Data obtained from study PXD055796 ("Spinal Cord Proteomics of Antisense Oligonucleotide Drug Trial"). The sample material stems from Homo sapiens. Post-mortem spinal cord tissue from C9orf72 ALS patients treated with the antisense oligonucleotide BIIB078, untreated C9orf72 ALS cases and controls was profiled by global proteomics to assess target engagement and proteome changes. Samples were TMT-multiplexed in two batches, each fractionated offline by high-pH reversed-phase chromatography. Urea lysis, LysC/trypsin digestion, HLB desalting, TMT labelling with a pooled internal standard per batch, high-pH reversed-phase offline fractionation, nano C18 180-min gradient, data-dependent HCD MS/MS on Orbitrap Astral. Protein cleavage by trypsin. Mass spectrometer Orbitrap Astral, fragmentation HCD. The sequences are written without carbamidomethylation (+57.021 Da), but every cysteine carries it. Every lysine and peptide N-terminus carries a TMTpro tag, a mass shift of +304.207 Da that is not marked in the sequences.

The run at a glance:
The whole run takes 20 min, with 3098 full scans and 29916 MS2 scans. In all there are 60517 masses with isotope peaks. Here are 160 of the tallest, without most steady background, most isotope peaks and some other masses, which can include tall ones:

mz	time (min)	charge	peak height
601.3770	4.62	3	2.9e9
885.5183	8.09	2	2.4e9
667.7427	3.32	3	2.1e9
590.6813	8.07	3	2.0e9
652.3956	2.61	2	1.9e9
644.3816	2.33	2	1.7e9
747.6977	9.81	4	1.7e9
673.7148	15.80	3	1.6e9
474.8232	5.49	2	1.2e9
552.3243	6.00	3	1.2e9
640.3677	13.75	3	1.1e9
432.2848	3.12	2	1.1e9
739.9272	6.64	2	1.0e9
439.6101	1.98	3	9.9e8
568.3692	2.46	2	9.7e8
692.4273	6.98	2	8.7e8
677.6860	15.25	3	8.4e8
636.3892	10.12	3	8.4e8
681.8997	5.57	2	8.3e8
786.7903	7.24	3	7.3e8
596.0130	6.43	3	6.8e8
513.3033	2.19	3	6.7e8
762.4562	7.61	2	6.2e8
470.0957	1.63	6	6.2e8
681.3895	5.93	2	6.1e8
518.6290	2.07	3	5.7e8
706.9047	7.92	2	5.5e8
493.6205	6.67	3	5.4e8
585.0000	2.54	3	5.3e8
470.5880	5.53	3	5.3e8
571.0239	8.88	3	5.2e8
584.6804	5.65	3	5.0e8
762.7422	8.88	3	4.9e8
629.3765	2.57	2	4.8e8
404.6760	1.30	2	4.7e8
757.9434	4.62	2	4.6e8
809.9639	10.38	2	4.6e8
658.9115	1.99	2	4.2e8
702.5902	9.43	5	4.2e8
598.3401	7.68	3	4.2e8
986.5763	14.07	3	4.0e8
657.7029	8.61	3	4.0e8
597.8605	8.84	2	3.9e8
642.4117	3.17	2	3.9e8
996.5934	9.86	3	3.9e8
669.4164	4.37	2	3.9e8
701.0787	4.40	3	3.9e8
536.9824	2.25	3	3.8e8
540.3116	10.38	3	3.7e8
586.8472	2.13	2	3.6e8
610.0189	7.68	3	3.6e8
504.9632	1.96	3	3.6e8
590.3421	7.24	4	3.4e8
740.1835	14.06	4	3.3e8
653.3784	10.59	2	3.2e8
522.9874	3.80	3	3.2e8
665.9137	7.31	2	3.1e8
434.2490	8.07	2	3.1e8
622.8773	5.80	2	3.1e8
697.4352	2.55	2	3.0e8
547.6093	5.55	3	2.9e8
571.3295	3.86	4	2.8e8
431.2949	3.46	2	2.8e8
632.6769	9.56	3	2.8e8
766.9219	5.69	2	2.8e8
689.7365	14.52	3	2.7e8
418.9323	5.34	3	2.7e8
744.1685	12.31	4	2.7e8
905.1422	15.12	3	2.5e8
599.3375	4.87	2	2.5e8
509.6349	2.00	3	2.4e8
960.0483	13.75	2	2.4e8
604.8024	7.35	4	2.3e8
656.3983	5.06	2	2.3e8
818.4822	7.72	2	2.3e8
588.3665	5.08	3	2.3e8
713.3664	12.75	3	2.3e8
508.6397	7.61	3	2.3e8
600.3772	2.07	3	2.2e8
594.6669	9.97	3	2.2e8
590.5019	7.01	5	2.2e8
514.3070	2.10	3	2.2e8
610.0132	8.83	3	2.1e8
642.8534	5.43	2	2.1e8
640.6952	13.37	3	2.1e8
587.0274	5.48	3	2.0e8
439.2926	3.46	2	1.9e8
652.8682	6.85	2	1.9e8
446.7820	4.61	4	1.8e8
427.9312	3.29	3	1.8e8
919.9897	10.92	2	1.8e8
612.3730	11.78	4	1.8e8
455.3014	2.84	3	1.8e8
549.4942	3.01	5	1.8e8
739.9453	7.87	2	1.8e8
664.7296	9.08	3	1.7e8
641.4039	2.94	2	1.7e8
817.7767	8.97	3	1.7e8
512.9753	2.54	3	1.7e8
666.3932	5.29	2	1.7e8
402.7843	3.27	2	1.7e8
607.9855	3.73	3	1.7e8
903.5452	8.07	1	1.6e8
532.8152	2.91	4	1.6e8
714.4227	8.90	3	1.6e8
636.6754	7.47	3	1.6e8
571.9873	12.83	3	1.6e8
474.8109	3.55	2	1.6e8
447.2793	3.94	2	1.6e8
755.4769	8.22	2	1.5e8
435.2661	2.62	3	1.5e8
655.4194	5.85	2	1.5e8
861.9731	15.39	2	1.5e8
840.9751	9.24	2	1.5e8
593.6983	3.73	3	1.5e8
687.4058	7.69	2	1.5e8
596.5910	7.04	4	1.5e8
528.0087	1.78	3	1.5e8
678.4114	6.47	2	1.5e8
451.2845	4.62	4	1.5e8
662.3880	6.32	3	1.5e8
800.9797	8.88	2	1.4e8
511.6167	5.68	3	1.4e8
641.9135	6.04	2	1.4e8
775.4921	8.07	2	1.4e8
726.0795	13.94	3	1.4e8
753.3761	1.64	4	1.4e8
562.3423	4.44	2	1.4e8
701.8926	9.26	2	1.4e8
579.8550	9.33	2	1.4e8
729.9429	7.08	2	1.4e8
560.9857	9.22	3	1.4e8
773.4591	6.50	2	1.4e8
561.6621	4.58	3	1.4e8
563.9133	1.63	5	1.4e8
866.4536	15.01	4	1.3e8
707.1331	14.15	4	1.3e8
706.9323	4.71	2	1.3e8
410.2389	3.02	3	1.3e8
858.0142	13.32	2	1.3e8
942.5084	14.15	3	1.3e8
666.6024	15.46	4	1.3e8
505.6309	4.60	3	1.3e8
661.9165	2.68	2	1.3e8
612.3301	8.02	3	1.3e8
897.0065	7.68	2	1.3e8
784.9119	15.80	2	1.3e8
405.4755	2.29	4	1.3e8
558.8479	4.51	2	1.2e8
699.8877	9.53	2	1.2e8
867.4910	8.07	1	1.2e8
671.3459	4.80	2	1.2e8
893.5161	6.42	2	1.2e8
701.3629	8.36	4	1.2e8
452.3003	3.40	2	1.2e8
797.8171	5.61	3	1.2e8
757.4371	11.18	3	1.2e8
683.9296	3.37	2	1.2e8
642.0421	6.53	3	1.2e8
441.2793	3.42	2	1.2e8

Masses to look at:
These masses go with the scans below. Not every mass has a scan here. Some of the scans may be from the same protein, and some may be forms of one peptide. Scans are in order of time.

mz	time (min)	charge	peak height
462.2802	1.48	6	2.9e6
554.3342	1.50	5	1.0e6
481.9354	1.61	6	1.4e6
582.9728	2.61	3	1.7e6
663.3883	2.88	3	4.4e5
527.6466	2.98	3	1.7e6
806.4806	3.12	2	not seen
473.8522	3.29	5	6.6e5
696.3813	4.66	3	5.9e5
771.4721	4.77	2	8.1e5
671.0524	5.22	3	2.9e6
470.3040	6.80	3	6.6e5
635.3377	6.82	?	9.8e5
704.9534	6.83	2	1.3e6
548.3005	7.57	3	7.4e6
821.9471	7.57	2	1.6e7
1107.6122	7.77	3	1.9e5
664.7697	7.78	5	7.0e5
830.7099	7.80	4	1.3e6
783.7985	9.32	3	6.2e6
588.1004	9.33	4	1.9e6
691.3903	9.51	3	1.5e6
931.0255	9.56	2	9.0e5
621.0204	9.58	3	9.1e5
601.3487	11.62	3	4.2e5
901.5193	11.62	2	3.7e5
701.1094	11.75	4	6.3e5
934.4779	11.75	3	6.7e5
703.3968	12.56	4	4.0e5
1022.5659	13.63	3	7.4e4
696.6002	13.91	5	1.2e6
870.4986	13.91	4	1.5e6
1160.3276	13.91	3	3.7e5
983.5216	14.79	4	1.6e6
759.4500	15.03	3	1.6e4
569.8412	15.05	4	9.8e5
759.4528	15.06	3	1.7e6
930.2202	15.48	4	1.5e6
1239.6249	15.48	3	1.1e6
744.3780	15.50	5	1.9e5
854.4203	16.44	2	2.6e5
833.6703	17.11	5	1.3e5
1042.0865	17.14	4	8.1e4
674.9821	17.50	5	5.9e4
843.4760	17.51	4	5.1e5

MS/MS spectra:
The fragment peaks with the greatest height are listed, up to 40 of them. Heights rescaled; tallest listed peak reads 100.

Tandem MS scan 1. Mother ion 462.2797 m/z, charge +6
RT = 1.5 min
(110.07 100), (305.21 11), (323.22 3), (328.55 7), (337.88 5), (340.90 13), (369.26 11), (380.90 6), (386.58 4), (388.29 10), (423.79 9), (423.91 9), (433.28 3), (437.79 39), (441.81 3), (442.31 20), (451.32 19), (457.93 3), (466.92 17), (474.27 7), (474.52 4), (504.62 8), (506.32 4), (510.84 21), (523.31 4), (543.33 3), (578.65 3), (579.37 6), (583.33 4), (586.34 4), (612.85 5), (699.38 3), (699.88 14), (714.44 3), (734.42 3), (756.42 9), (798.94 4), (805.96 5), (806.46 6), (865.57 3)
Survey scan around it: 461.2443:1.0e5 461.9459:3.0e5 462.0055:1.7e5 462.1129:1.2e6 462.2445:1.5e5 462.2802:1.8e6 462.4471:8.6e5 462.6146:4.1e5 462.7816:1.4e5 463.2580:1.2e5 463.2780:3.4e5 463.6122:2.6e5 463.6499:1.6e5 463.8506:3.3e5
Putative IDs: {"KHHEEEIVHHKK via the M+1 peak": "99%"}
Source protein: ATPase inhibitor, mitochondrial (ATP5IF1, Q9UII2)
Ion assignments: H immonium at 110.07 | whole tag at 305.21 | b3+++ at 337.88 | y3+++ at 340.90 | b1++ at 369.26 | b4+++ at 380.90 | y4+++ at 386.58 | b5+++ at 423.91 | b2++ at 437.79 | y2++ at 442.31 | y1 at 451.32 | b6+++ at 466.92 | b7+++ at 504.62 | b3++ at 506.32 | y3++ at 510.84 | y8+++ at 543.33 | y4++ at 579.37 | b9+++ at 583.33 | y9+++ at 586.34 | b6++ at 699.88 | b7++ at 756.42 | b8++ at 805.96 | b8++ isotope at 806.46

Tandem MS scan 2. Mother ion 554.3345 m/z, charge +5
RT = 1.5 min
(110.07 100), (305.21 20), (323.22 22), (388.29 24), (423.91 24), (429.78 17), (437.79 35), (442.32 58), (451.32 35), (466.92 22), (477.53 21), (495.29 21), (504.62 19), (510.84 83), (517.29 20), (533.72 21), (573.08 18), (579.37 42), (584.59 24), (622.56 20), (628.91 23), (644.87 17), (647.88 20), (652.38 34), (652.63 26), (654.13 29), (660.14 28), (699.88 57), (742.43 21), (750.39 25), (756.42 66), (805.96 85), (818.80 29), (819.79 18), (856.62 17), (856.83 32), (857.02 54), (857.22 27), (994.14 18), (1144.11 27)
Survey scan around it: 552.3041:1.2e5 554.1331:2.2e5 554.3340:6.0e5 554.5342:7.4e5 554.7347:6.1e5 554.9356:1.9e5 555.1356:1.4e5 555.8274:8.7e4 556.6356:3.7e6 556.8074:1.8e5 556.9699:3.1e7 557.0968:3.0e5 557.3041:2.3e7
Putative IDs: {"KHHEEEIVHHKK": "99%"}
Source protein: ATPase inhibitor, mitochondrial (ATP5IF1, Q9UII2)
Ion assignments: H immonium at 110.07 | whole tag at 305.21 | b5+++ at 423.91 | b2++ at 437.79 | y2++ at 442.32 | y1 at 451.32 | b6+++ at 466.92 | b7+++ at 504.62 | y3++ at 510.84 | y4++ at 579.37 | y5++ at 628.91 | b6++ at 699.88 | b7++ at 756.42 | b8++ at 805.96

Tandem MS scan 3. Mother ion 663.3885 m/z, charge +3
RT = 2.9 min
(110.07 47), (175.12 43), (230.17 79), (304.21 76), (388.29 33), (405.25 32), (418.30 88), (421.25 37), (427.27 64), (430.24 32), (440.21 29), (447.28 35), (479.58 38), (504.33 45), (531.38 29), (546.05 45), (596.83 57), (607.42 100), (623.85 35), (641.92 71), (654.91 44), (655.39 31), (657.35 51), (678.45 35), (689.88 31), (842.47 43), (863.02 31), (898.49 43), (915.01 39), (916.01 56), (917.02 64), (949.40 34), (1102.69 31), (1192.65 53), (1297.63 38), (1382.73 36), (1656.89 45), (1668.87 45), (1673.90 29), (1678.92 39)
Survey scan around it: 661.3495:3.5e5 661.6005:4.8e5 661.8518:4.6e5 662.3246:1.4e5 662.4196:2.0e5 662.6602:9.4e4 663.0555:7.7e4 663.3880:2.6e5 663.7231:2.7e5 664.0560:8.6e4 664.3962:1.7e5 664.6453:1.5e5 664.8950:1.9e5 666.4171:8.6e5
Putative IDs: {"LLQHGINADDKR": "99%"}
Source protein: Importin-9 (IPO9, Q96P70)
Ion assignments: H immonium at 110.07 | y1 at 175.12 | y2++ at 304.21 | b1 at 418.30 | b5++ at 427.27 | b2 at 531.38 | y8++ at 596.83 | y2 at 607.42 | y8 at 1192.65

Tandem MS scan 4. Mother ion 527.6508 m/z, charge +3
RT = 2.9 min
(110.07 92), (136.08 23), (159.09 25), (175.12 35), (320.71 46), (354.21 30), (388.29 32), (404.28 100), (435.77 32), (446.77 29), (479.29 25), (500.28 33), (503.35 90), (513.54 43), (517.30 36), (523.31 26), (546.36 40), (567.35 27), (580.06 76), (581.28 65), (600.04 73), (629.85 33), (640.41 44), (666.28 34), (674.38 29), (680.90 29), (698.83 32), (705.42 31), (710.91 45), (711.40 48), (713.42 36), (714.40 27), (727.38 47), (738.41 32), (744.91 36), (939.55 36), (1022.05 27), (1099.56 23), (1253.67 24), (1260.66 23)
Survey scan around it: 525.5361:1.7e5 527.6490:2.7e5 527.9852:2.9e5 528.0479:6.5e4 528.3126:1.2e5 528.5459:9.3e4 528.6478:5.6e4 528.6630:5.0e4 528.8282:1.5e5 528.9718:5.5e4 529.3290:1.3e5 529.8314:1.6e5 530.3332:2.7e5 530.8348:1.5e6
Putative IDs: {"VVHVNGYGK": "80%", "none of these": "20%"}
Source protein: Dihydrolipoyl dehydrogenase, mitochondrial (DLD, P09622), if the peptide is right
Ion assignments: H immonium at 110.07 | Y immonium at 136.08 | b3++ at 320.71 | b1 at 404.28 | b6-H2O++ at 446.77 | b2 at 503.35 | b3 at 640.41 | y4-NH3 at 711.40

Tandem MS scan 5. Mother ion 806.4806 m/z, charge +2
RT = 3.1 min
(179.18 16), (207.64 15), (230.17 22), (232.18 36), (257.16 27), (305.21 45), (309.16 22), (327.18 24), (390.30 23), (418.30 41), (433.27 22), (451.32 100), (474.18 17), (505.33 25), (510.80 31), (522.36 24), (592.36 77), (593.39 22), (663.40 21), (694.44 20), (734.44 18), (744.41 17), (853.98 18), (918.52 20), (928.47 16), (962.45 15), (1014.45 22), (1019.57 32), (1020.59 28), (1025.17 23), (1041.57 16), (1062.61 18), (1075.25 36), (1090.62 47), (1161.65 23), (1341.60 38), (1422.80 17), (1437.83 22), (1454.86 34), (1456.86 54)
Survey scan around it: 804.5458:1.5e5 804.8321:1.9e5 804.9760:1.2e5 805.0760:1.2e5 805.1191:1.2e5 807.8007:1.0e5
Putative IDs: {"LSSPTQTAAK": "99%"}
Source protein: Ubiquitin carboxyl-terminal hydrolase 31 (USP31, Q70CQ4)
Ion assignments: whole tag at 305.21 | a1 at 390.30 | b1 at 418.30 | y1 at 451.32 | b2 at 505.33 | y7++ at 510.80 | y2 at 522.36 | b3 at 592.36 | y3 at 593.39 | y4 at 694.44 | b6 at 918.52 | b7 at 1019.57 | y7 at 1020.59 | a8 at 1062.61 | b8 at 1090.62 | b9 at 1161.65

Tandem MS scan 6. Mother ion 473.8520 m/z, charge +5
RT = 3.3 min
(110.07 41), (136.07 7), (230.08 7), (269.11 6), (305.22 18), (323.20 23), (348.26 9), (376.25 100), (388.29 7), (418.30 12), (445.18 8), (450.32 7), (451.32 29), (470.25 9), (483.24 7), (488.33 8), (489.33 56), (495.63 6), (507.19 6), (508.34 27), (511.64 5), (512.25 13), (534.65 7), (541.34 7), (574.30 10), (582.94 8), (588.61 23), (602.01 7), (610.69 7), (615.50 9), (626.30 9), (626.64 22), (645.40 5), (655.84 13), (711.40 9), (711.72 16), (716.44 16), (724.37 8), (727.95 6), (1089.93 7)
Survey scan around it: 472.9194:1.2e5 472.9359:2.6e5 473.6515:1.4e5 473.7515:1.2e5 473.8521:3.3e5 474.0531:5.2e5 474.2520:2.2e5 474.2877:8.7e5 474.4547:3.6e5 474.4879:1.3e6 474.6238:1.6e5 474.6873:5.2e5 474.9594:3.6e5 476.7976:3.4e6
Putative IDs: {"ALLNN[+0.9840]SHYYHMAHGK": "55%", "ALLN[+0.9840]NSHYYHMAHGK": "40%"}
Same sequence; the site is what is uncertain.
Source protein: Dihydrolipoyl dehydrogenase, mitochondrial (DLD, P09622)
Ion assignments under the best match: H immonium at 110.07 | Y immonium at 136.07 | NN[+0.9840] internal at 230.08 | HM internal at 269.11 | whole tag at 305.22 | y3++ at 323.20 | a1 at 348.26 | b1 at 376.25 | y1 at 451.32 | parent-H2O^5 at 470.25 | y9+++ at 483.24 | b2 at 489.33 | y2 at 508.34 | y10+++ at 512.25 | y7++ at 574.30 | y12+++ at 588.61 | y13+++ at 626.30 | y3 at 645.40 | y8++ at 655.84 | y4 at 716.44 | y9++ at 724.37

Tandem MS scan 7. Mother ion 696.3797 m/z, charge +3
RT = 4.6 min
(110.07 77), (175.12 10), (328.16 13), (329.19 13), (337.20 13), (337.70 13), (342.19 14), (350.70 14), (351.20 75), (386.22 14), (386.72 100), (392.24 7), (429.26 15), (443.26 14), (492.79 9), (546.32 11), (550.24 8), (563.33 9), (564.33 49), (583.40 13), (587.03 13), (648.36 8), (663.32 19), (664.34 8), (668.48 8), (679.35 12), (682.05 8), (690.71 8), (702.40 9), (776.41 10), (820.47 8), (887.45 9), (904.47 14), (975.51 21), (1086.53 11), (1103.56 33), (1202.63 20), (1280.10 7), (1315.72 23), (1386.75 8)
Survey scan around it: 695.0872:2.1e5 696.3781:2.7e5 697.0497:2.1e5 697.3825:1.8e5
Putative IDs: {"SATHALVQAQLICSGAR": "99%"}
Source protein: Peroxisomal acyl-coenzyme A oxidase 2 (ACOX2, Q99424)
Ion assignments: H immonium at 110.07 | y1 at 175.12 | QAQ internal at 328.16 | b4-H2O++ at 342.19 | b4++ at 351.20 | b5++ at 386.72 | b1 at 392.24 | b6++ at 443.26 | b7++ at 492.79 | b3-H2O at 546.32 | y5 at 550.24 | b3 at 564.33 | y6 at 663.32 | parent-NH3+++ at 690.71 | y7 at 776.41 | y8 at 904.47 | y9 at 975.51 | y10-NH3 at 1086.53 | y10 at 1103.56 | y11 at 1202.63 | y12 at 1315.72 | y13 at 1386.75

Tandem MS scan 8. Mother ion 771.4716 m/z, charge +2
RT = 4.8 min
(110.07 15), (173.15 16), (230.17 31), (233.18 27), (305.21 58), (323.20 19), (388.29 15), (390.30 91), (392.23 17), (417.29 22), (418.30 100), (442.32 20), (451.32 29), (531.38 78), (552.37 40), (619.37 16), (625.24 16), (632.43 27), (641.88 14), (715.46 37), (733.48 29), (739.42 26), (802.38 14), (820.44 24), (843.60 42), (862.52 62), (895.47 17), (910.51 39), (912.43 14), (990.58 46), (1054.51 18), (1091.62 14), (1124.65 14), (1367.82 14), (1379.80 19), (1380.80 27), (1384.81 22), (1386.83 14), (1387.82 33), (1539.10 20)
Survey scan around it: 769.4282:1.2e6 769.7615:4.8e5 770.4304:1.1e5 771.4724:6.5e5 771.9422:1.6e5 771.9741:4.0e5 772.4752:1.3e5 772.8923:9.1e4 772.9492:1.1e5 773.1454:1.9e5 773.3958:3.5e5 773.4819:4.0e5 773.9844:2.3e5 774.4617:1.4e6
Putative IDs: {"ILTTEQTK": "99%"}
Source protein: Dystonin (DST, Q03001)
Ion assignments: whole tag at 305.21 | a1 at 390.30 | b1 at 418.30 | y1 at 451.32 | b2 at 531.38 | y2 at 552.37 | b3 at 632.43 | b4-H2O at 715.46 | b4 at 733.48 | b5 at 862.52 | y5 at 910.51 | b6 at 990.58 | b7 at 1091.62 | y7 at 1124.65

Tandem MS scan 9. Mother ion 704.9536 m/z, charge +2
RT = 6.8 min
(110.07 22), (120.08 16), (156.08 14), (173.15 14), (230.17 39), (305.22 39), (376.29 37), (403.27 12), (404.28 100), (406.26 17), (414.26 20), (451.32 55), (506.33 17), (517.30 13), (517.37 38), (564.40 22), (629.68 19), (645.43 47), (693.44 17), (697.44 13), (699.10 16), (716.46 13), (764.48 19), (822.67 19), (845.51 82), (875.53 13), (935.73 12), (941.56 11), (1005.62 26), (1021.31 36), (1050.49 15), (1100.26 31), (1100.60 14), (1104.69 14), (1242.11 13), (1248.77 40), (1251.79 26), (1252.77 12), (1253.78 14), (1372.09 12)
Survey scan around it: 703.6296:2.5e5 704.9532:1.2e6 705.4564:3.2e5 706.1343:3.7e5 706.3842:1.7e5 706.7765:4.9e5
Putative IDs: {"VLQAELK": "99%"}
Source protein: Acetyl-CoA carboxylase 1 (ACACA, Q13085)
Ion assignments: whole tag at 305.22 | a1 at 376.29 | b1 at 404.28 | y1 at 451.32 | b2 at 517.37 | y2 at 564.40 | b3 at 645.43 | y3 at 693.44 | b4 at 716.46 | y4 at 764.48 | b5 at 845.51 | y5-NH3 at 875.53 | b6-NH3 at 941.56 | y6 at 1005.62

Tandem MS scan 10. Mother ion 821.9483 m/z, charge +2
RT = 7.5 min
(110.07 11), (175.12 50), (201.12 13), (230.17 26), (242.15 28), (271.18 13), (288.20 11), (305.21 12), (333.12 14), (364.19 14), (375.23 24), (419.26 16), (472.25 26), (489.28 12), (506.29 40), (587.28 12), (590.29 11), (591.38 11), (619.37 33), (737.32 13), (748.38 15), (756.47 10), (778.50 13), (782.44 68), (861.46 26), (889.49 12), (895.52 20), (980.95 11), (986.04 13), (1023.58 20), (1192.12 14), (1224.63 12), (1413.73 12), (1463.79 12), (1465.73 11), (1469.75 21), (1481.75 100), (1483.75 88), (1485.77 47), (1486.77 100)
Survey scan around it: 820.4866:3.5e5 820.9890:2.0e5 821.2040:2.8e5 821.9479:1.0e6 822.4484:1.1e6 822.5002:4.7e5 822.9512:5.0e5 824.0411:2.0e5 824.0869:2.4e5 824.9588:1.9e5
Putative IDs: {"NSLYLQMNSLR": "95%"}
Source protein: Immunoglobulin heavy variable 3-43D (IGHV3-43D, P0DP04) (or a close relative)
Ion assignments: y1 at 175.12 | y2-NH3 at 271.18 | y2 at 288.20 | whole tag at 305.21 | MNS internal at 333.12 | SLY internal at 364.19 | y3 at 375.23 | b1 at 419.26 | y4-NH3 at 472.25 | y4 at 489.28 | b2 at 506.29 | a3 at 591.38 | b3 at 619.37 | y6 at 748.38 | b4 at 782.44 | y7 at 861.46 | b5 at 895.52 | b6 at 1023.58 | y10 at 1224.63

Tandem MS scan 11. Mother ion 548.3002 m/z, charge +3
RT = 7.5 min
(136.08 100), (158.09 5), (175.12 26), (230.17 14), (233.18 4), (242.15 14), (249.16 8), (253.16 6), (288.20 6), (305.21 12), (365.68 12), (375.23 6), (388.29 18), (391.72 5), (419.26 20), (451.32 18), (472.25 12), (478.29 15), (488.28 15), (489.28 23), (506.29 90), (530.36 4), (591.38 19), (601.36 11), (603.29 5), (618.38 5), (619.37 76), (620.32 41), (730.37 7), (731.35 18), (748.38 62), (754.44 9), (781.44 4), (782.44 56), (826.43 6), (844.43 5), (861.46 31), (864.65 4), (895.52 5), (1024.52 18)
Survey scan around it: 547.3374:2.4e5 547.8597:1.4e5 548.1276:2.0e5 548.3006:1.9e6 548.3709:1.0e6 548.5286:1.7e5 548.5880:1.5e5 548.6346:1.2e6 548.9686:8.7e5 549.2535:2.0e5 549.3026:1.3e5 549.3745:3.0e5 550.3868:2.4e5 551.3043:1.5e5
The same neutral mass as scan 10, at another charge and at about the same time. Recurring here: scan 10's b4, b5, y1, y2, y3, y4, y6 and y7.
Putative IDs: {"NSLYLQMNSLR": "99%"}
Source protein: Immunoglobulin heavy variable 3-43D (IGHV3-43D, P0DP04) (or a close relative)
Ion assignments: Y immonium at 136.08 | y1-NH3 at 158.09 | y1 at 175.12 | LQ internal at 242.15 | y2 at 288.20 | whole tag at 305.21 | y6-H2O++ at 365.68 | y3 at 375.23 | b1 at 419.26 | y4-NH3 at 472.25 | a2 at 478.29 | b2-H2O at 488.28 | y4 at 489.28 | b2 at 506.29 | a3 at 591.38 | b3-H2O at 601.36 | y5-NH3 at 603.29 | b3 at 619.37 | y5 at 620.32 | y6-H2O at 730.37 | y6-NH3 at 731.35 | y6 at 748.38 | a4 at 754.44 | b4 at 782.44 | y7-NH3 at 844.43 | y7 at 861.46 | b5 at 895.52 | y8 at 1024.52

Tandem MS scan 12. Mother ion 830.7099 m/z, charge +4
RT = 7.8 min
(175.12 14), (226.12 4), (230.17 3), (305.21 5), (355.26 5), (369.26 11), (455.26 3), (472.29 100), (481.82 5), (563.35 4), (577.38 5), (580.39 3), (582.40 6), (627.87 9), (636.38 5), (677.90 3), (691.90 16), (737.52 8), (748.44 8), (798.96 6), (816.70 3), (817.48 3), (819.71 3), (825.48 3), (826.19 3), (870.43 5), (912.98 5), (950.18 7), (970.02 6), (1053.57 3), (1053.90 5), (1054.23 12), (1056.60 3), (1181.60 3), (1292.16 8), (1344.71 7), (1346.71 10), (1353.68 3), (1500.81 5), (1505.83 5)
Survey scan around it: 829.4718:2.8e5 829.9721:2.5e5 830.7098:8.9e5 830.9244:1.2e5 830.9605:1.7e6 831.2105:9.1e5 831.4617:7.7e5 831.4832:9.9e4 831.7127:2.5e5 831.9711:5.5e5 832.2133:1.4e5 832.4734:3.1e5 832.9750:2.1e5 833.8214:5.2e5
Putative IDs: {"KPQYEQLTAAGQGILSRPGEDPSLR": "90%"}
Source protein: Dystonin (DST, Q03001)
Ion assignments: y1 at 175.12 | PQ internal at 226.12 | whole tag at 305.21 | b1++ at 369.26 | y4-NH3 at 455.26 | y4 at 472.29 | b3++ at 481.82 | b4++ at 563.35 | b5++ at 627.87 | b6++ at 691.90 | b1 at 737.52 | b7++ at 748.44 | b8++ at 798.96 | b9-H2O++ at 825.48 | y8 at 870.43 | y18++ at 912.98 | b21+++ at 950.18 | y24++ at 1292.16

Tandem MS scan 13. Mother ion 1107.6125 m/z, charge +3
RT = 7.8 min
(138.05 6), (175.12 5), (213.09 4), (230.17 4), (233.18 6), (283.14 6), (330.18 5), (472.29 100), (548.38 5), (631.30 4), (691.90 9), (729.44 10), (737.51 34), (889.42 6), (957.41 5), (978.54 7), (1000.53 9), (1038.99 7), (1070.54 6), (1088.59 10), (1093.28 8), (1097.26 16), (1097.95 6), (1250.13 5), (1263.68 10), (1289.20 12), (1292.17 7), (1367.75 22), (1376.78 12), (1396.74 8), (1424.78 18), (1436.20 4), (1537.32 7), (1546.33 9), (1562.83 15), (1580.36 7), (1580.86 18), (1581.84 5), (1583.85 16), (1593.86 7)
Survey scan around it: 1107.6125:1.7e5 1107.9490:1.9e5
Putative IDs: {"KPQYEQLTAAGQGILSRPGEDPSLR via the M+1 peak": "90%"}
Source protein: Dystonin (DST, Q03001)
Ion assignments: y1 at 175.12 | DP internal at 213.09 | y4 at 472.29 | b6++ at 691.90 | b1 at 737.51 | y24++ at 1292.17 | y13 at 1396.74 | b21++ at 1424.78 | y15 at 1581.84

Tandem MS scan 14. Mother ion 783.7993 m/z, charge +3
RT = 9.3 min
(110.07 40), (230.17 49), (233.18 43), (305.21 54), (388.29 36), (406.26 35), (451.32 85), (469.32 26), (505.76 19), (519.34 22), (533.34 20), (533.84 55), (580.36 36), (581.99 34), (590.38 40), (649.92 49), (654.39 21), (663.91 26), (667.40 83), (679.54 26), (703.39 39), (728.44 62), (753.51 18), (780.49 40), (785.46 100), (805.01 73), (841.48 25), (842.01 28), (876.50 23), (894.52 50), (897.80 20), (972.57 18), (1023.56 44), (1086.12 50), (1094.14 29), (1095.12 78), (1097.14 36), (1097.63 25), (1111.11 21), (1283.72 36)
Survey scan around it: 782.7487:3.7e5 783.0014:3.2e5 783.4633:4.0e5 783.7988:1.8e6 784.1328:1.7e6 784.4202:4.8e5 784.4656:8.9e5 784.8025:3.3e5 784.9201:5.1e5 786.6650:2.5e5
Putative IDs: {"TKVELFENLSEK": "99%"}
Source protein: Dystonin (DST, Q03001)
Ion assignments: whole tag at 305.21 | b1 at 406.26 | y1 at 451.32 | b3++ at 469.32 | b4++ at 533.84 | y2 at 580.36 | b5++ at 590.38 | b6++ at 663.91 | y3 at 667.40 | b7++ at 728.44 | y4 at 780.49 | b8++ at 785.46 | b9++ at 842.01 | y5-H2O at 876.50 | y5 at 894.52 | y11++ at 972.57 | y6 at 1023.56 | y8 at 1283.72

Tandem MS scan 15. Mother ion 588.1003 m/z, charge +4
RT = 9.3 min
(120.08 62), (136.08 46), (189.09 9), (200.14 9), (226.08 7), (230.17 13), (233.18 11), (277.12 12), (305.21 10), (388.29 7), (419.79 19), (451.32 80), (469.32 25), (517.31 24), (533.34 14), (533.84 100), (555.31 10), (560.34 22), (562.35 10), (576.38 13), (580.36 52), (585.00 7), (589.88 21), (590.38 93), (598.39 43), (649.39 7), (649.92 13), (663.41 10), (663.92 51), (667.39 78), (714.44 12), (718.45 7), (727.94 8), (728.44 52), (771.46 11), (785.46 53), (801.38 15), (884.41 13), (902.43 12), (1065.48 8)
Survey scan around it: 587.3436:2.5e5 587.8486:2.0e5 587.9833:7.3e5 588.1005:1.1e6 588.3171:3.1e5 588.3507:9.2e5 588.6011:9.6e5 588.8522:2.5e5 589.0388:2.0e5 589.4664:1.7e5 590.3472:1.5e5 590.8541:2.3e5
The same neutral mass as scan 14, at another charge and at about the same time. Recurring here: that scan's b4++, b5++, b6++, b7++, b8++, y1, y2 and y3.
Putative IDs: {"TKVELFENLSEK": "99%"}
Source protein: Dystonin (DST, Q03001)
Ion assignments: F immonium at 120.08 | FE internal at 277.12 | whole tag at 305.21 | b2++ at 419.79 | y1 at 451.32 | b3++ at 469.32 | b4++ at 533.84 | y2-H2O at 562.35 | y2 at 580.36 | b5++ at 590.38 | y3-H2O at 649.39 | b6++ at 663.92 | y3 at 667.39 | b7++ at 728.44 | b8++ at 785.46

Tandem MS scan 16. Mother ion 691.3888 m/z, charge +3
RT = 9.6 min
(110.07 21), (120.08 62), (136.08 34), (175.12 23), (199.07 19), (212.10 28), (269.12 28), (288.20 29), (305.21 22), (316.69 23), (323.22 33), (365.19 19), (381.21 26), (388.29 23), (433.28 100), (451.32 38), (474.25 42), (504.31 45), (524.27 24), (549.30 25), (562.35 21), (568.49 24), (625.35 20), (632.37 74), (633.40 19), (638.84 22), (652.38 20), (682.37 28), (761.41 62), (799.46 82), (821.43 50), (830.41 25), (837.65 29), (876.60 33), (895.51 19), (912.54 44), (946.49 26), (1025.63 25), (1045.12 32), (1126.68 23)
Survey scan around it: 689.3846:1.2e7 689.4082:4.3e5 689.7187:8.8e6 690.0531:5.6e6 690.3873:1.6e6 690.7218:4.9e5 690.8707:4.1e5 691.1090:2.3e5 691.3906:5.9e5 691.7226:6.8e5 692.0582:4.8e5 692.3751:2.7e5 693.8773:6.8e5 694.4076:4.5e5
Putative IDs: {"QAQENATLLFNIHLR": "99%"}
Source protein: DNA-directed RNA polymerase II subunit RPB1 (POLR2A, P24928)
Ion assignments: H immonium at 110.07 | F immonium at 120.08 | y1 at 175.12 | y2 at 288.20 | whole tag at 305.21 | b1 at 433.28 | b2 at 504.31 | b3 at 632.37 | y5 at 652.38 | b4 at 761.41 | y6 at 799.46 | y7-NH3 at 895.51 | y7 at 912.54 | b6 at 946.49 | y8 at 1025.63 | y9 at 1126.68

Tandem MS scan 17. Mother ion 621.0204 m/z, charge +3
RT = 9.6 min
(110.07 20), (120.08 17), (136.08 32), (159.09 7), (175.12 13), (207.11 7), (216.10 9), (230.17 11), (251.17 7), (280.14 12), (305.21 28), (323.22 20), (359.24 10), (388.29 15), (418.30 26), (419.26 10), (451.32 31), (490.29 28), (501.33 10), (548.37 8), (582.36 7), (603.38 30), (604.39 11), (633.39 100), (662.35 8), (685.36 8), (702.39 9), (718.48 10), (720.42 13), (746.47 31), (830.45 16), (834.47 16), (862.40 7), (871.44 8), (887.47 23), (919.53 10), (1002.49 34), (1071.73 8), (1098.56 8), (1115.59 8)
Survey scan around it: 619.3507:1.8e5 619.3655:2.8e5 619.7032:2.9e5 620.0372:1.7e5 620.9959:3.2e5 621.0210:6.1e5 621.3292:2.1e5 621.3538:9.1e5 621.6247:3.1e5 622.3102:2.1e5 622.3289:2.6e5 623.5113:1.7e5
Putative IDs: {"LTNILDGGAQNTALR": "99%"}
Source protein: Peroxisomal acyl-coenzyme A oxidase 2 (ACOX2, Q99424)
Ion assignments: y1 at 175.12 | TN internal at 216.10 | whole tag at 305.21 | y3 at 359.24 | b1 at 418.30 | b2-H2O at 501.33 | b3 at 633.39 | y6-NH3 at 685.36 | y6 at 702.39 | b4 at 746.47 | y8 at 830.45 | y9 at 887.47 | y10 at 1002.49 | y11-NH3 at 1098.56 | y11 at 1115.59

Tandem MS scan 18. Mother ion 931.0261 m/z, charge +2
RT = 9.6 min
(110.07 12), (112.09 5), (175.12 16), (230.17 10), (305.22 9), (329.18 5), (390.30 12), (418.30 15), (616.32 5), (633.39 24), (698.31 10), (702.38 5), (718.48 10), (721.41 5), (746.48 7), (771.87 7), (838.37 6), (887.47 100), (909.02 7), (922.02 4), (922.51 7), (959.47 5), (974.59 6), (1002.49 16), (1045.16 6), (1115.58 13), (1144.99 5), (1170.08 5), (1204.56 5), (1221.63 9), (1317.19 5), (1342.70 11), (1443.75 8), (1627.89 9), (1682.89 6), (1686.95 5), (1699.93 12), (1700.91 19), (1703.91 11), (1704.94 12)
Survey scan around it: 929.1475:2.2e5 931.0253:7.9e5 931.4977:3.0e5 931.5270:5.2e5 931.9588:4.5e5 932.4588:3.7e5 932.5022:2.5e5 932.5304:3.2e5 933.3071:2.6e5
The same neutral mass as scan 17, at another charge and at about the same time. Shared peaks include that scan's b1, b3, b4, y1, y6, y9, y10 and y11.
Putative IDs: {"LTNILDGGAQNTALR": "99%"}
Source protein: Peroxisomal acyl-coenzyme A oxidase 2 (ACOX2, Q99424)
Ion assignments: R-NH3 immonium at 112.09 | y1 at 175.12 | TNI internal at 329.18 | a1 at 390.30 | b1 at 418.30 | b3 at 633.39 | y6 at 702.38 | a4 at 718.48 | b4 at 746.48 | y9 at 887.47 | parent-H2O++ at 922.02 | parent-NH3++ at 922.51 | b6 at 974.59 | y10 at 1002.49 | y11 at 1115.58 | y13 at 1342.70 | y14 at 1443.75 | b14 at 1686.95

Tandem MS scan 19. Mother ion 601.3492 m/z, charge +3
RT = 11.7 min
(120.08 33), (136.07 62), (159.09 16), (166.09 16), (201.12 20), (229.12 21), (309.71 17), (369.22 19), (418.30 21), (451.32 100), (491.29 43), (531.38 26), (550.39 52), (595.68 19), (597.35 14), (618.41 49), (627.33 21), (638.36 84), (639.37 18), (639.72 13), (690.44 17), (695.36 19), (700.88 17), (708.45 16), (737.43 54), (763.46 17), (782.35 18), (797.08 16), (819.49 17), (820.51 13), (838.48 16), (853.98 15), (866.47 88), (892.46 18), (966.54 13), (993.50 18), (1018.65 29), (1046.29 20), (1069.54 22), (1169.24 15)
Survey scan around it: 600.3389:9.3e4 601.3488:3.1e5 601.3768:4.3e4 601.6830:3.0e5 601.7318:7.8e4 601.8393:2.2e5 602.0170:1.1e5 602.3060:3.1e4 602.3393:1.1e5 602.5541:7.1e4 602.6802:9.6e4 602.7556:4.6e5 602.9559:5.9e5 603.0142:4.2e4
Putative IDs: {"WFVEVEGTVK": "99%"}
Source protein: Acetyl-CoA carboxylase 1 (ACACA, Q13085)
Ion assignments: F immonium at 120.08 | W immonium at 159.09 | TV internal at 201.12 | VE internal at 229.12 | y1 at 451.32 | b1 at 491.29 | y2 at 550.39 | parent-NH3+++ at 595.68 | b2 at 638.36 | y4-H2O at 690.44 | y4 at 708.45 | b3 at 737.43 | y5-H2O at 819.49 | a4 at 838.48 | b4 at 866.47

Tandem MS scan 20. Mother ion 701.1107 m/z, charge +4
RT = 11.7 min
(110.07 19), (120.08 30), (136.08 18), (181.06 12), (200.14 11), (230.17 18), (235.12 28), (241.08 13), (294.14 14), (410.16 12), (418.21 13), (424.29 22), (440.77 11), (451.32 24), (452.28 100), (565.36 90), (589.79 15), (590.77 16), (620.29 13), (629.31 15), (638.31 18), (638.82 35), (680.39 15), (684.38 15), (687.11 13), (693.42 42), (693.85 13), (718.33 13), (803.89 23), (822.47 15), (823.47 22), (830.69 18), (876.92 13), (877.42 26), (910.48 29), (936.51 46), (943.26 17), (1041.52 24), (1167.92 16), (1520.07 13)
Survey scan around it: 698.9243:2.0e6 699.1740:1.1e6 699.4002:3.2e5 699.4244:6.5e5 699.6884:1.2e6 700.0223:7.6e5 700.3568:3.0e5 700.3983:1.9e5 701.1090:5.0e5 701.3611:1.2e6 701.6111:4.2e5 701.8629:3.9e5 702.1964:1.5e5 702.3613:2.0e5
Putative IDs: {"FIQENIFGICPHMTEDNK": "99%"}
Source protein: Protein disulfide-isomerase A3 (PDIA3, P30101)
Ion assignments: H immonium at 110.07 | F immonium at 120.08 | PH internal at 235.12 | a1 at 424.29 | y1 at 451.32 | b1 at 452.28 | b2 at 565.36 | y7++ at 589.79 | y8-H2O++ at 629.31 | y8++ at 638.31 | y3 at 680.39 | b3 at 693.42 | y9++ at 718.33 | b4 at 822.47 | y12++ at 876.92 | y12++ isotope at 877.42 | y5 at 910.48 | b5 at 936.51 | y6 at 1041.52

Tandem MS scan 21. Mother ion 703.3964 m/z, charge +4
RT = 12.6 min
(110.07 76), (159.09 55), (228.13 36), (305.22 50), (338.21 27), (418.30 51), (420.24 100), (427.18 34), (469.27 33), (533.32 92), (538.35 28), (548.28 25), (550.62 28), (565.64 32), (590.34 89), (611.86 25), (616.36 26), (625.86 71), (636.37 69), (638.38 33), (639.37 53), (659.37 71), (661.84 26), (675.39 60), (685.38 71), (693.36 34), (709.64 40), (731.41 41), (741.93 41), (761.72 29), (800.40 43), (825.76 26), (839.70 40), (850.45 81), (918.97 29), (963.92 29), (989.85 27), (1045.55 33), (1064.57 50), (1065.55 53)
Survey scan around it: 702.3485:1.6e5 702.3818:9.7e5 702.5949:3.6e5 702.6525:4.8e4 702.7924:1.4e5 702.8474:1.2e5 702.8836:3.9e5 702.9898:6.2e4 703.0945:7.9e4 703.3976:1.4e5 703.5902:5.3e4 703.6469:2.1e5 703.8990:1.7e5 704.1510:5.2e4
Putative IDs: {"GLDIPHVDVVVNFDIPTHSK": "90%"}
Source protein: Probable ATP-dependent RNA helicase DDX47 (DDX47, Q9H0S4)
Ion assignments: H immonium at 110.07 | whole tag at 305.22 | y3++ at 338.21 | b6++ at 469.27 | y2 at 538.35 | PHVDV internal at 548.28 | b3 at 590.34 | b9++ at 625.86 | b10++ at 675.39 | y10++ at 731.41 | y16-H2O++ at 1045.55

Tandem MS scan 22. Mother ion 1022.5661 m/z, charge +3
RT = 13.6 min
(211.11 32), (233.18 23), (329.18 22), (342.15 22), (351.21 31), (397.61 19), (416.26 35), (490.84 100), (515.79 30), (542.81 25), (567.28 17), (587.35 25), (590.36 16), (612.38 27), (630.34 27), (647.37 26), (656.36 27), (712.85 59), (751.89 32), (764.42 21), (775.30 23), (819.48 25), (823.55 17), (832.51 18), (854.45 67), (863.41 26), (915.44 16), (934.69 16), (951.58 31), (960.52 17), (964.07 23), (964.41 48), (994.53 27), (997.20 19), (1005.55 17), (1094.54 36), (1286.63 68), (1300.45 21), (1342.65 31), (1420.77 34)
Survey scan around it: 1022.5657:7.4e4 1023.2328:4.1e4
Putative IDs: {"GIIWGEDTLM[+15.9949]EYLENPKK via the M+1 peak": "30%", "SRDTCIVISGESGAGKTEASK": "5%", "none of these": "65%"}
The fragments do not clearly separate these candidates.
Source protein: Cytochrome c (CYCS, P99999), if the peptide is right
Ion assignments under the best match: y3++ at 490.84 | y5++ at 612.38

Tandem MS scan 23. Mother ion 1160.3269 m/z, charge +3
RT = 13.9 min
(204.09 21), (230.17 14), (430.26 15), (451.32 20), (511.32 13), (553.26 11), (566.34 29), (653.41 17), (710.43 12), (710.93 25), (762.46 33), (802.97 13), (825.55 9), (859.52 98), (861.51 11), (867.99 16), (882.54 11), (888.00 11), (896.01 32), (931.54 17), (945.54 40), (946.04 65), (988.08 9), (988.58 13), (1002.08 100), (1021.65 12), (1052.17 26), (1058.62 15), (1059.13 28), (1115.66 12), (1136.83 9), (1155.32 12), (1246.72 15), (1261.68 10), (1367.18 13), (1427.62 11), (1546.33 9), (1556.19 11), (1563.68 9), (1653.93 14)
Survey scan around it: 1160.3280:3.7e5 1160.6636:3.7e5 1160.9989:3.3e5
Putative IDs: {"KFHGILDQGEGVLIIFDEPPVDK": "99%"}
Source protein: 26S proteasome non-ATPase regulatory subunit 11 (PSMD11, O00231)
Ion assignments: y5++ at 430.26 | y1 at 451.32 | b3++ at 511.32 | y2 at 566.34 | b7++ at 710.43 | y4 at 762.46 | b9++ at 802.97 | y5 at 859.52 | b11++ at 896.01 | b12++ at 945.54 | b12++ isotope at 946.04 | b13++ at 1002.08 | b14++ at 1058.62

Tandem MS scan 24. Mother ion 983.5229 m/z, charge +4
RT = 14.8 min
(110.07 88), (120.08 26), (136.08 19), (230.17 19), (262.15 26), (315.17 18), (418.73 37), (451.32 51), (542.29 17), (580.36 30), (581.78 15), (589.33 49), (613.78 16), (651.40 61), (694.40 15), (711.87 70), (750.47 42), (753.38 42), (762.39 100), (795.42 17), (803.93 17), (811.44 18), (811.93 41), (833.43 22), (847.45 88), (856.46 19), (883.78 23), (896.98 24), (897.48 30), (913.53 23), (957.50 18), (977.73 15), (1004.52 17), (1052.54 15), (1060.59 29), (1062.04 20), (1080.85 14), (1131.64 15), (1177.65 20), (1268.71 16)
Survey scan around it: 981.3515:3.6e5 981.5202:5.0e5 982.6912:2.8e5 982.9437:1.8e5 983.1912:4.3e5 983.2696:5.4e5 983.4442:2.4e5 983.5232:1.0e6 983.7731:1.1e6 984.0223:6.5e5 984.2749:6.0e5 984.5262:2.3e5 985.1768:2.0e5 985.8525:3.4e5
Putative IDs: {"YRPDLIDMNTVAVQSNLANLEHAFYVAEK via the M+1 peak": "95%"}
Source protein: Dystonin (DST, Q03001)
Ion assignments: H immonium at 110.07 | F immonium at 120.08 | Y immonium at 136.08 | NTV internal at 315.17 | b4++ at 418.73 | y1 at 451.32 | y11+++ at 542.29 | y2 at 580.36 | b7++ at 589.33 | y3 at 651.40 | b9++ at 711.87 | y4 at 750.47 | b10-H2O++ at 753.38 | b10++ at 762.39 | y11-H2O++ at 803.93 | b11++ at 811.93 | b12++ at 847.45 | b13++ at 896.98 | b13++ isotope at 897.48 | y5 at 913.53 | b23+++ at 957.50 | b15++ at 1004.52 | b16-H2O++ at 1052.54 | y6 at 1060.59 | y7 at 1131.64 | b7 at 1177.65 | y8 at 1268.71

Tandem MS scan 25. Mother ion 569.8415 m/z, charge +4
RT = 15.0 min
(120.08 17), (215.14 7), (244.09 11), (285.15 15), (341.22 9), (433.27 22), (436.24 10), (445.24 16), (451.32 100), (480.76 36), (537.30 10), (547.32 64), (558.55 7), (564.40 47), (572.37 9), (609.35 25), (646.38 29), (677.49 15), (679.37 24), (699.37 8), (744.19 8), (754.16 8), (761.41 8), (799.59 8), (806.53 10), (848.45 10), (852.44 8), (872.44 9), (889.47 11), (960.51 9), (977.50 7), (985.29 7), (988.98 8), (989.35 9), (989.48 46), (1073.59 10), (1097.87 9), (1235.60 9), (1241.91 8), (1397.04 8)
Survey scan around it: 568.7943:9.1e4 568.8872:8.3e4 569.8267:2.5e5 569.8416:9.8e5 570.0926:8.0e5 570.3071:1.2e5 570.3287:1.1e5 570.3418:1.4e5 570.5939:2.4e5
Putative IDs: {"QNVDQALLNGLELLK": "99%"}
Source protein: Dystonin (DST, Q03001)
Ion assignments: DQ internal at 244.09 | LNG internal at 285.15 | LLN internal at 341.22 | b1 at 433.27 | y1 at 451.32 | b2 at 547.32 | y2 at 564.40 | b3 at 646.38 | y3 at 677.49 | b4 at 761.41 | y4 at 806.53 | b5-NH3 at 872.44 | b5 at 889.47 | b6 at 960.51 | b7 at 1073.59

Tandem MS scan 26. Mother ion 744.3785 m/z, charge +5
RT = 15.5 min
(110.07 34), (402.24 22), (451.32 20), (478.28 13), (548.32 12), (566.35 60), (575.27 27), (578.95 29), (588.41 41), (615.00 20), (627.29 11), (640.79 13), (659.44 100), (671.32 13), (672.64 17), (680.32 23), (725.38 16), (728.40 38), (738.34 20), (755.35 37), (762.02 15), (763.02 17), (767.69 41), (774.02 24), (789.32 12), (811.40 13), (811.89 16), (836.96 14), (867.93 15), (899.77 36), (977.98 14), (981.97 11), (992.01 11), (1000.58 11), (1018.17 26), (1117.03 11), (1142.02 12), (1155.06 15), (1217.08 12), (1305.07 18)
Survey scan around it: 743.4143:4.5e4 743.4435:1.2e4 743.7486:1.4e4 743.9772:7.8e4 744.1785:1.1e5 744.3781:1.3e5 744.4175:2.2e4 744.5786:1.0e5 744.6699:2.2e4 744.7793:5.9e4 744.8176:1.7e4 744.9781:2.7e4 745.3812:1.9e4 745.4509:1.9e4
Putative IDs: {"EMDQHFGMVELLNNTANSLLSVCEIDK via the M+2 peak": "90%"}
Source protein: Dystonin (DST, Q03001)
Ion assignments: H immonium at 110.07 | y1 at 451.32 | y2 at 566.35 | b7++ at 575.27 | b8++ at 640.79 | b3 at 680.32 | b11++ at 811.40 | b12++ at 867.93 | b14++ at 981.97

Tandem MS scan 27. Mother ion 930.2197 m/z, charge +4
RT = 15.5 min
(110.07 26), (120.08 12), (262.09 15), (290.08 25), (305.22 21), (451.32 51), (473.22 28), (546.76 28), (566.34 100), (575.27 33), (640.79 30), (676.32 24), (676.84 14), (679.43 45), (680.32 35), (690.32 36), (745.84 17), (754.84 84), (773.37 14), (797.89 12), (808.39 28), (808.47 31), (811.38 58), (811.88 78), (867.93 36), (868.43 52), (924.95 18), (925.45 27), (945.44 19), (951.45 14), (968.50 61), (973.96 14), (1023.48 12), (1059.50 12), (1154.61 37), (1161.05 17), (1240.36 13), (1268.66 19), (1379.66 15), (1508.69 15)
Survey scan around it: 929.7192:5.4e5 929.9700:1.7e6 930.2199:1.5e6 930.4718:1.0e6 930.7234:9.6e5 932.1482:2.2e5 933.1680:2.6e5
Putative IDs: {"EMDQHFGMVELLNNTANSLLSVCEIDK via the M+2 peak": "95%"}
Source protein: Dystonin (DST, Q03001)
Ion assignments: H immonium at 110.07 | F immonium at 120.08 | CE-CO internal at 262.09 | CE internal at 290.08 | whole tag at 305.22 | y1 at 451.32 | b5++ at 473.22 | b6++ at 546.76 | y2 at 566.34 | b7++ at 575.27 | b8++ at 640.79 | y3 at 679.43 | b3 at 680.32 | b9++ at 690.32 | b10-H2O++ at 745.84 | b10++ at 754.84 | b4 at 808.39 | y4 at 808.47 | b11++ at 811.38 | b11++ isotope at 811.88 | b12++ at 867.93 | b12++ isotope at 868.43 | b13++ at 924.95 | b13++ isotope at 925.45 | b5 at 945.44 | y5 at 968.50 | b15-H2O++ at 1023.48 | b16-NH3++ at 1059.50 | y7 at 1154.61 | b9 at 1379.66 | b10 at 1508.69

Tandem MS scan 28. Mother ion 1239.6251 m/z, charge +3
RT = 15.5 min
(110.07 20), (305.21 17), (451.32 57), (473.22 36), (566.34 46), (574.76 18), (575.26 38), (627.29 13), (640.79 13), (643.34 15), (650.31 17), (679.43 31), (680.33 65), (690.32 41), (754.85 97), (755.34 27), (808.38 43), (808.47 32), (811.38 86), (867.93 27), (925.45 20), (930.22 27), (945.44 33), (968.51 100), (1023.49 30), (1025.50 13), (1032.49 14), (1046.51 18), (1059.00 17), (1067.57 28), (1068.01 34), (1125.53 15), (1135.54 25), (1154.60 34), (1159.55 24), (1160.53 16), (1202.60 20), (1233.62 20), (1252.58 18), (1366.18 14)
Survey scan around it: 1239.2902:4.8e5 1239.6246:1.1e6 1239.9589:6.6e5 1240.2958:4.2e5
Putative IDs: {"EMDQHFGMVELLNNTANSLLSVCEIDK via the M+1 peak": "95%"}
Source protein: Dystonin (DST, Q03001)
Ion assignments: H immonium at 110.07 | whole tag at 305.21 | y1 at 451.32 | b5++ at 473.22 | y2 at 566.34 | b7++ at 575.26 | b8++ at 640.79 | y3 at 679.43 | b3 at 680.33 | b9++ at 690.32 | b10++ at 754.85 | b4 at 808.38 | y4 at 808.47 | b11++ at 811.38 | b12++ at 867.93 | b5 at 945.44 | y5 at 968.51 | b15-H2O++ at 1023.49 | b15++ at 1032.49 | b16-H2O++ at 1059.00 | y6 at 1067.57 | b16++ at 1068.01 | y7 at 1154.60 | b18-H2O++ at 1159.55 | parent-NH3+++ at 1233.62 | b22-NH3++ at 1366.18

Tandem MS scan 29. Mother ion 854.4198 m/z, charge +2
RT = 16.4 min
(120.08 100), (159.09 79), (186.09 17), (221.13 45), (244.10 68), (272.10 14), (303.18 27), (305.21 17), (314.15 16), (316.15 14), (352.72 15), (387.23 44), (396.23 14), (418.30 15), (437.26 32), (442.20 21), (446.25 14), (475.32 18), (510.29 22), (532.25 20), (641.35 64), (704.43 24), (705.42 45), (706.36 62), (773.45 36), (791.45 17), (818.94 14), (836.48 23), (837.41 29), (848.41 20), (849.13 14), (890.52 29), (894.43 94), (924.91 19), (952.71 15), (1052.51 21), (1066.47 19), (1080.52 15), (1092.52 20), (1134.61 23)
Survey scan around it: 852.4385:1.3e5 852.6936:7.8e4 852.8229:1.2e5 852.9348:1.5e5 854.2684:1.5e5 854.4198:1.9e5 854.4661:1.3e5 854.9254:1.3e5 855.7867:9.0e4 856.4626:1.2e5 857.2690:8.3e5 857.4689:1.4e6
Putative IDs: {"EASNMGWLTFTF": "40%", "none of these": "60%"}
Source protein: Protein flightless-1 homolog (FLII, Q13045), if the peptide is right
Ion assignments: F immonium at 120.08 | W immonium at 159.09 | whole tag at 305.21 | b4 at 706.36 | b5 at 837.41 | b6 at 894.43 | a7 at 1052.51 | b7 at 1080.52

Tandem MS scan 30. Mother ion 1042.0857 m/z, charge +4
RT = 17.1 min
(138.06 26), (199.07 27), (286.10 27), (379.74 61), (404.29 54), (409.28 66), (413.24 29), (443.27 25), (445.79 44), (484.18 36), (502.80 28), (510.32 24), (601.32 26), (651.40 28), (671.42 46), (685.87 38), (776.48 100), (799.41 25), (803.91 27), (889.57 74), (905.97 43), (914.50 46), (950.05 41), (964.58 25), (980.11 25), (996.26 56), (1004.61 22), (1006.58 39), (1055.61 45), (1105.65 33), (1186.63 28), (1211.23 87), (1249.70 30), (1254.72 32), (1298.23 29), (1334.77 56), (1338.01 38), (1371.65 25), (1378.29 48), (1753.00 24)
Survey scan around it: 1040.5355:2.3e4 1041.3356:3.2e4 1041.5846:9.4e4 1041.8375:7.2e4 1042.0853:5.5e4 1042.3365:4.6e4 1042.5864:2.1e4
Putative IDs: {"VTLSALDTSESSFTPLVVIELAQDVKEETK via the M+3 peak": "60%", "none of these": "40%"}
Source protein: Anoctamin-10 (ANO10, Q9NW15), if the peptide is right
Ion assignments: b1 at 404.29 | PLVV internal at 409.28 | y6++ at 671.42 | b5 at 776.48 | b6 at 889.57 | b7 at 1004.61 | y13++ at 1055.61 | b8 at 1105.65

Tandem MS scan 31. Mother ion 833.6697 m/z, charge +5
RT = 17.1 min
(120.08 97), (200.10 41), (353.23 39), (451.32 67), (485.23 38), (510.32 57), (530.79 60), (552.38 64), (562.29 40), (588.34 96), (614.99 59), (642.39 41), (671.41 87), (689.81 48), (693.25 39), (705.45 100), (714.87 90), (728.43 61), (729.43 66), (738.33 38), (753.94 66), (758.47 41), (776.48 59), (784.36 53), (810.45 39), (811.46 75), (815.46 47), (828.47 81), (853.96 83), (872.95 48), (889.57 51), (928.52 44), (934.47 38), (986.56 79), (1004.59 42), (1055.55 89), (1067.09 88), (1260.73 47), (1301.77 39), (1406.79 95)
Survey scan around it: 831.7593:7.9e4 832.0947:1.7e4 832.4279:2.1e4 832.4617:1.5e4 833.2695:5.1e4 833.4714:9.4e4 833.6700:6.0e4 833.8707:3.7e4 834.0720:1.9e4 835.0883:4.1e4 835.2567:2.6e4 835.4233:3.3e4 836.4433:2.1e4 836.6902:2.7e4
Putative IDs: {"VTLSALDTSESSFTPLVVIELAQDVKEETK via the M+2 peak": "90%"}
Source protein: Anoctamin-10 (ANO10, Q9NW15)
Ion assignments: F immonium at 120.08 | y1 at 451.32 | y6++ at 671.41 | b4 at 705.45 | b5-H2O at 758.47 | b5 at 776.48 | y4 at 810.45 | y4 isotope at 811.46 | y9++ at 828.47 | b6 at 889.57 | b7 at 1004.59 | y17++ at 1260.73

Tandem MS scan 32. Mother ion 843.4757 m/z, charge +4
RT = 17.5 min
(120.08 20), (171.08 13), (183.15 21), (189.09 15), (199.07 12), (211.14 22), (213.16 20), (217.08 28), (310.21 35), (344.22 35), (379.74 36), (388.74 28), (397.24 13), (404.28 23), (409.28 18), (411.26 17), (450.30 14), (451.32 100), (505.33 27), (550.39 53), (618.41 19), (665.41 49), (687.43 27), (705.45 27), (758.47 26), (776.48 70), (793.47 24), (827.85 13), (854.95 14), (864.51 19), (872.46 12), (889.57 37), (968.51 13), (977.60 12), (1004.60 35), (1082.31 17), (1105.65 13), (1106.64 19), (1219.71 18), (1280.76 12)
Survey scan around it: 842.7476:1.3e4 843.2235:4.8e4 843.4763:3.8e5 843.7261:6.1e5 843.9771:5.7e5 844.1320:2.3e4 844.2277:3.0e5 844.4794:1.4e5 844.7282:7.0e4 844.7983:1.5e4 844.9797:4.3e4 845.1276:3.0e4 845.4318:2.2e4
Putative IDs: {"VTLSALDTSESSFTPLVVIELAQDVK": "99%"}
Source protein: Anoctamin-10 (ANO10, Q9NW15)
Ion assignments: F immonium at 120.08 | TS-H2O internal at 171.08 | PL-CO internal at 183.15 | TS internal at 189.09 | DT-H2O internal at 199.07 | PL internal at 211.14 | LV internal at 213.16 | DT internal at 217.08 | PLV internal at 310.21 | y4++ at 397.24 | b1 at 404.28 | PLVV internal at 409.28 | TPLV internal at 411.26 | y1 at 451.32 | b2 at 505.33 | y2 at 550.39 | b3 at 618.41 | y3 at 665.41 | b4-H2O at 687.43 | b4 at 705.45 | b5-H2O at 758.47 | b5 at 776.48 | y4 at 793.47 | y5 at 864.51 | b6 at 889.57 | y6 at 977.60 | b7 at 1004.60 | b8 at 1105.65 | y7 at 1106.64 | y8 at 1219.71

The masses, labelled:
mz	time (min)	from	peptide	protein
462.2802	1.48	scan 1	KHHEEEIVHHKK via the M+1 peak	ATP5IF1
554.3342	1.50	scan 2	KHHEEEIVHHKK	ATP5IF1
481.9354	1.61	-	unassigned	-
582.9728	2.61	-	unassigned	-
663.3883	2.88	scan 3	LLQHGINADDKR	IPO9
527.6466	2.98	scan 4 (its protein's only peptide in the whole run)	VVHVNGYGK (uncertain)	DLD, if the peptide is right (rests on one peptide)
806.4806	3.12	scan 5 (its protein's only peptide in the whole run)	LSSPTQTAAK	USP31 (rests on one peptide)
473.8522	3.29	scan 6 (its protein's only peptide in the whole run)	ALLNN[+0.9840]SHYYHMAHGK (site uncertain)	DLD (rests on one peptide)
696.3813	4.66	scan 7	SATHALVQAQLICSGAR	ACOX2
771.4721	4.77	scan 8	ILTTEQTK	DST
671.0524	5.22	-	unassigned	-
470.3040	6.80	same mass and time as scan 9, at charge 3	VLQAELK	ACACA
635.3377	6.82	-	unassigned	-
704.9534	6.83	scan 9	VLQAELK	ACACA
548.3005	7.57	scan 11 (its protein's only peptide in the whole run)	NSLYLQMNSLR	IGHV3-43D (or a close relative) (rests on one peptide)
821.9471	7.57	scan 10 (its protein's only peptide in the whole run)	NSLYLQMNSLR	IGHV3-43D (or a close relative) (rests on one peptide)
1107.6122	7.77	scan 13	KPQYEQLTAAGQGILSRPGEDPSLR via the M+1 peak	DST
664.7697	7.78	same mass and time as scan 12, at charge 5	KPQYEQLTAAGQGILSRPGEDPSLR	DST
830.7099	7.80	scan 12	KPQYEQLTAAGQGILSRPGEDPSLR	DST
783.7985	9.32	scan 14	TKVELFENLSEK	DST
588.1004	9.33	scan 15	TKVELFENLSEK	DST
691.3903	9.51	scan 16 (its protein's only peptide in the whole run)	QAQENATLLFNIHLR	POLR2A (rests on one peptide)
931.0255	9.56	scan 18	LTNILDGGAQNTALR	ACOX2
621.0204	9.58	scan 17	LTNILDGGAQNTALR	ACOX2
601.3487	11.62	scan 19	WFVEVEGTVK	ACACA
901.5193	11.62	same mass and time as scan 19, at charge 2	WFVEVEGTVK	ACACA
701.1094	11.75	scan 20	FIQENIFGICPHMTEDNK	PDIA3
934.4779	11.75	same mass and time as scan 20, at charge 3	FIQENIFGICPHMTEDNK	PDIA3
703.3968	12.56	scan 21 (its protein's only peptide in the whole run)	GLDIPHVDVVVNFDIPTHSK	DDX47 (rests on one peptide)
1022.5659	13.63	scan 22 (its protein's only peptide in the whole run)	GIIWGEDTLM[+15.9949]EYLENPKK via the M+1 peak (only a guess)	CYCS, if the peptide is right (rests on one peptide)
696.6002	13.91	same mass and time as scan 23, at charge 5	KFHGILDQGEGVLIIFDEPPVDK	PSMD11
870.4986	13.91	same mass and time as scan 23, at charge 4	KFHGILDQGEGVLIIFDEPPVDK	PSMD11
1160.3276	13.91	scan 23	KFHGILDQGEGVLIIFDEPPVDK	PSMD11
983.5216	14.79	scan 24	YRPDLIDMNTVAVQSNLANLEHAFYVAEK via the M+1 peak	DST
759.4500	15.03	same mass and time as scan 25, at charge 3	QNVDQALLNGLELLK	DST
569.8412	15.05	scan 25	QNVDQALLNGLELLK	DST
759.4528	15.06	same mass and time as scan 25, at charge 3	QNVDQALLNGLELLK	DST
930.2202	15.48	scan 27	EMDQHFGMVELLNNTANSLLSVCEIDK via the M+2 peak	DST
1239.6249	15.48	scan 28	EMDQHFGMVELLNNTANSLLSVCEIDK via the M+1 peak	DST
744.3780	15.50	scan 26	EMDQHFGMVELLNNTANSLLSVCEIDK via the M+2 peak	DST
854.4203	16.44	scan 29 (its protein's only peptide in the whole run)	EASNMGWLTFTF (only a guess)	FLII, if the peptide is right (rests on one peptide)
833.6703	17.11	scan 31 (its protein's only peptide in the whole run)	VTLSALDTSESSFTPLVVIELAQDVKEETK via the M+2 peak	ANO10 (rests on one peptide)
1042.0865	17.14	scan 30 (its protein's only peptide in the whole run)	VTLSALDTSESSFTPLVVIELAQDVKEETK via the M+3 peak (uncertain)	ANO10, if the peptide is right (rests on one peptide)
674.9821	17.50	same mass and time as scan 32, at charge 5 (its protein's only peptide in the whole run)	VTLSALDTSESSFTPLVVIELAQDVK	ANO10 (rests on one peptide)
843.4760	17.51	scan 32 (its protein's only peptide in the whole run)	VTLSALDTSESSFTPLVVIELAQDVK	ANO10 (rests on one peptide)

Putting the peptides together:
- Scans 7, 17 and 18: 2 peptides of Peroxisomal acyl-coenzyme A oxidase 2 (ACOX2, Q99424). These scans cover residues 36-50 and 198-214 of its 681 residues.
- Scans 8, 12, 13, 14, 15, 24, 25, 26, 27 and 28: 6 peptides of Dystonin (DST, Q03001). These scans cover residues 193-221, 489-496, 4266-4277, 4679-4703, 5003-5029 and 5665-5679 of its 7570 residues.
- Scans 9 and 19: 2 peptides of Acetyl-CoA carboxylase 1 (ACACA, Q13085). These scans cover residues 1508-1514 and 2251-2260 of its 2346 residues.
- Scans 31 and 32: 2 peptides of Anoctamin-10 (ANO10, Q9NW15). These scans cover residues 3-32 of its 660 residues. Scan 30 may belong here too.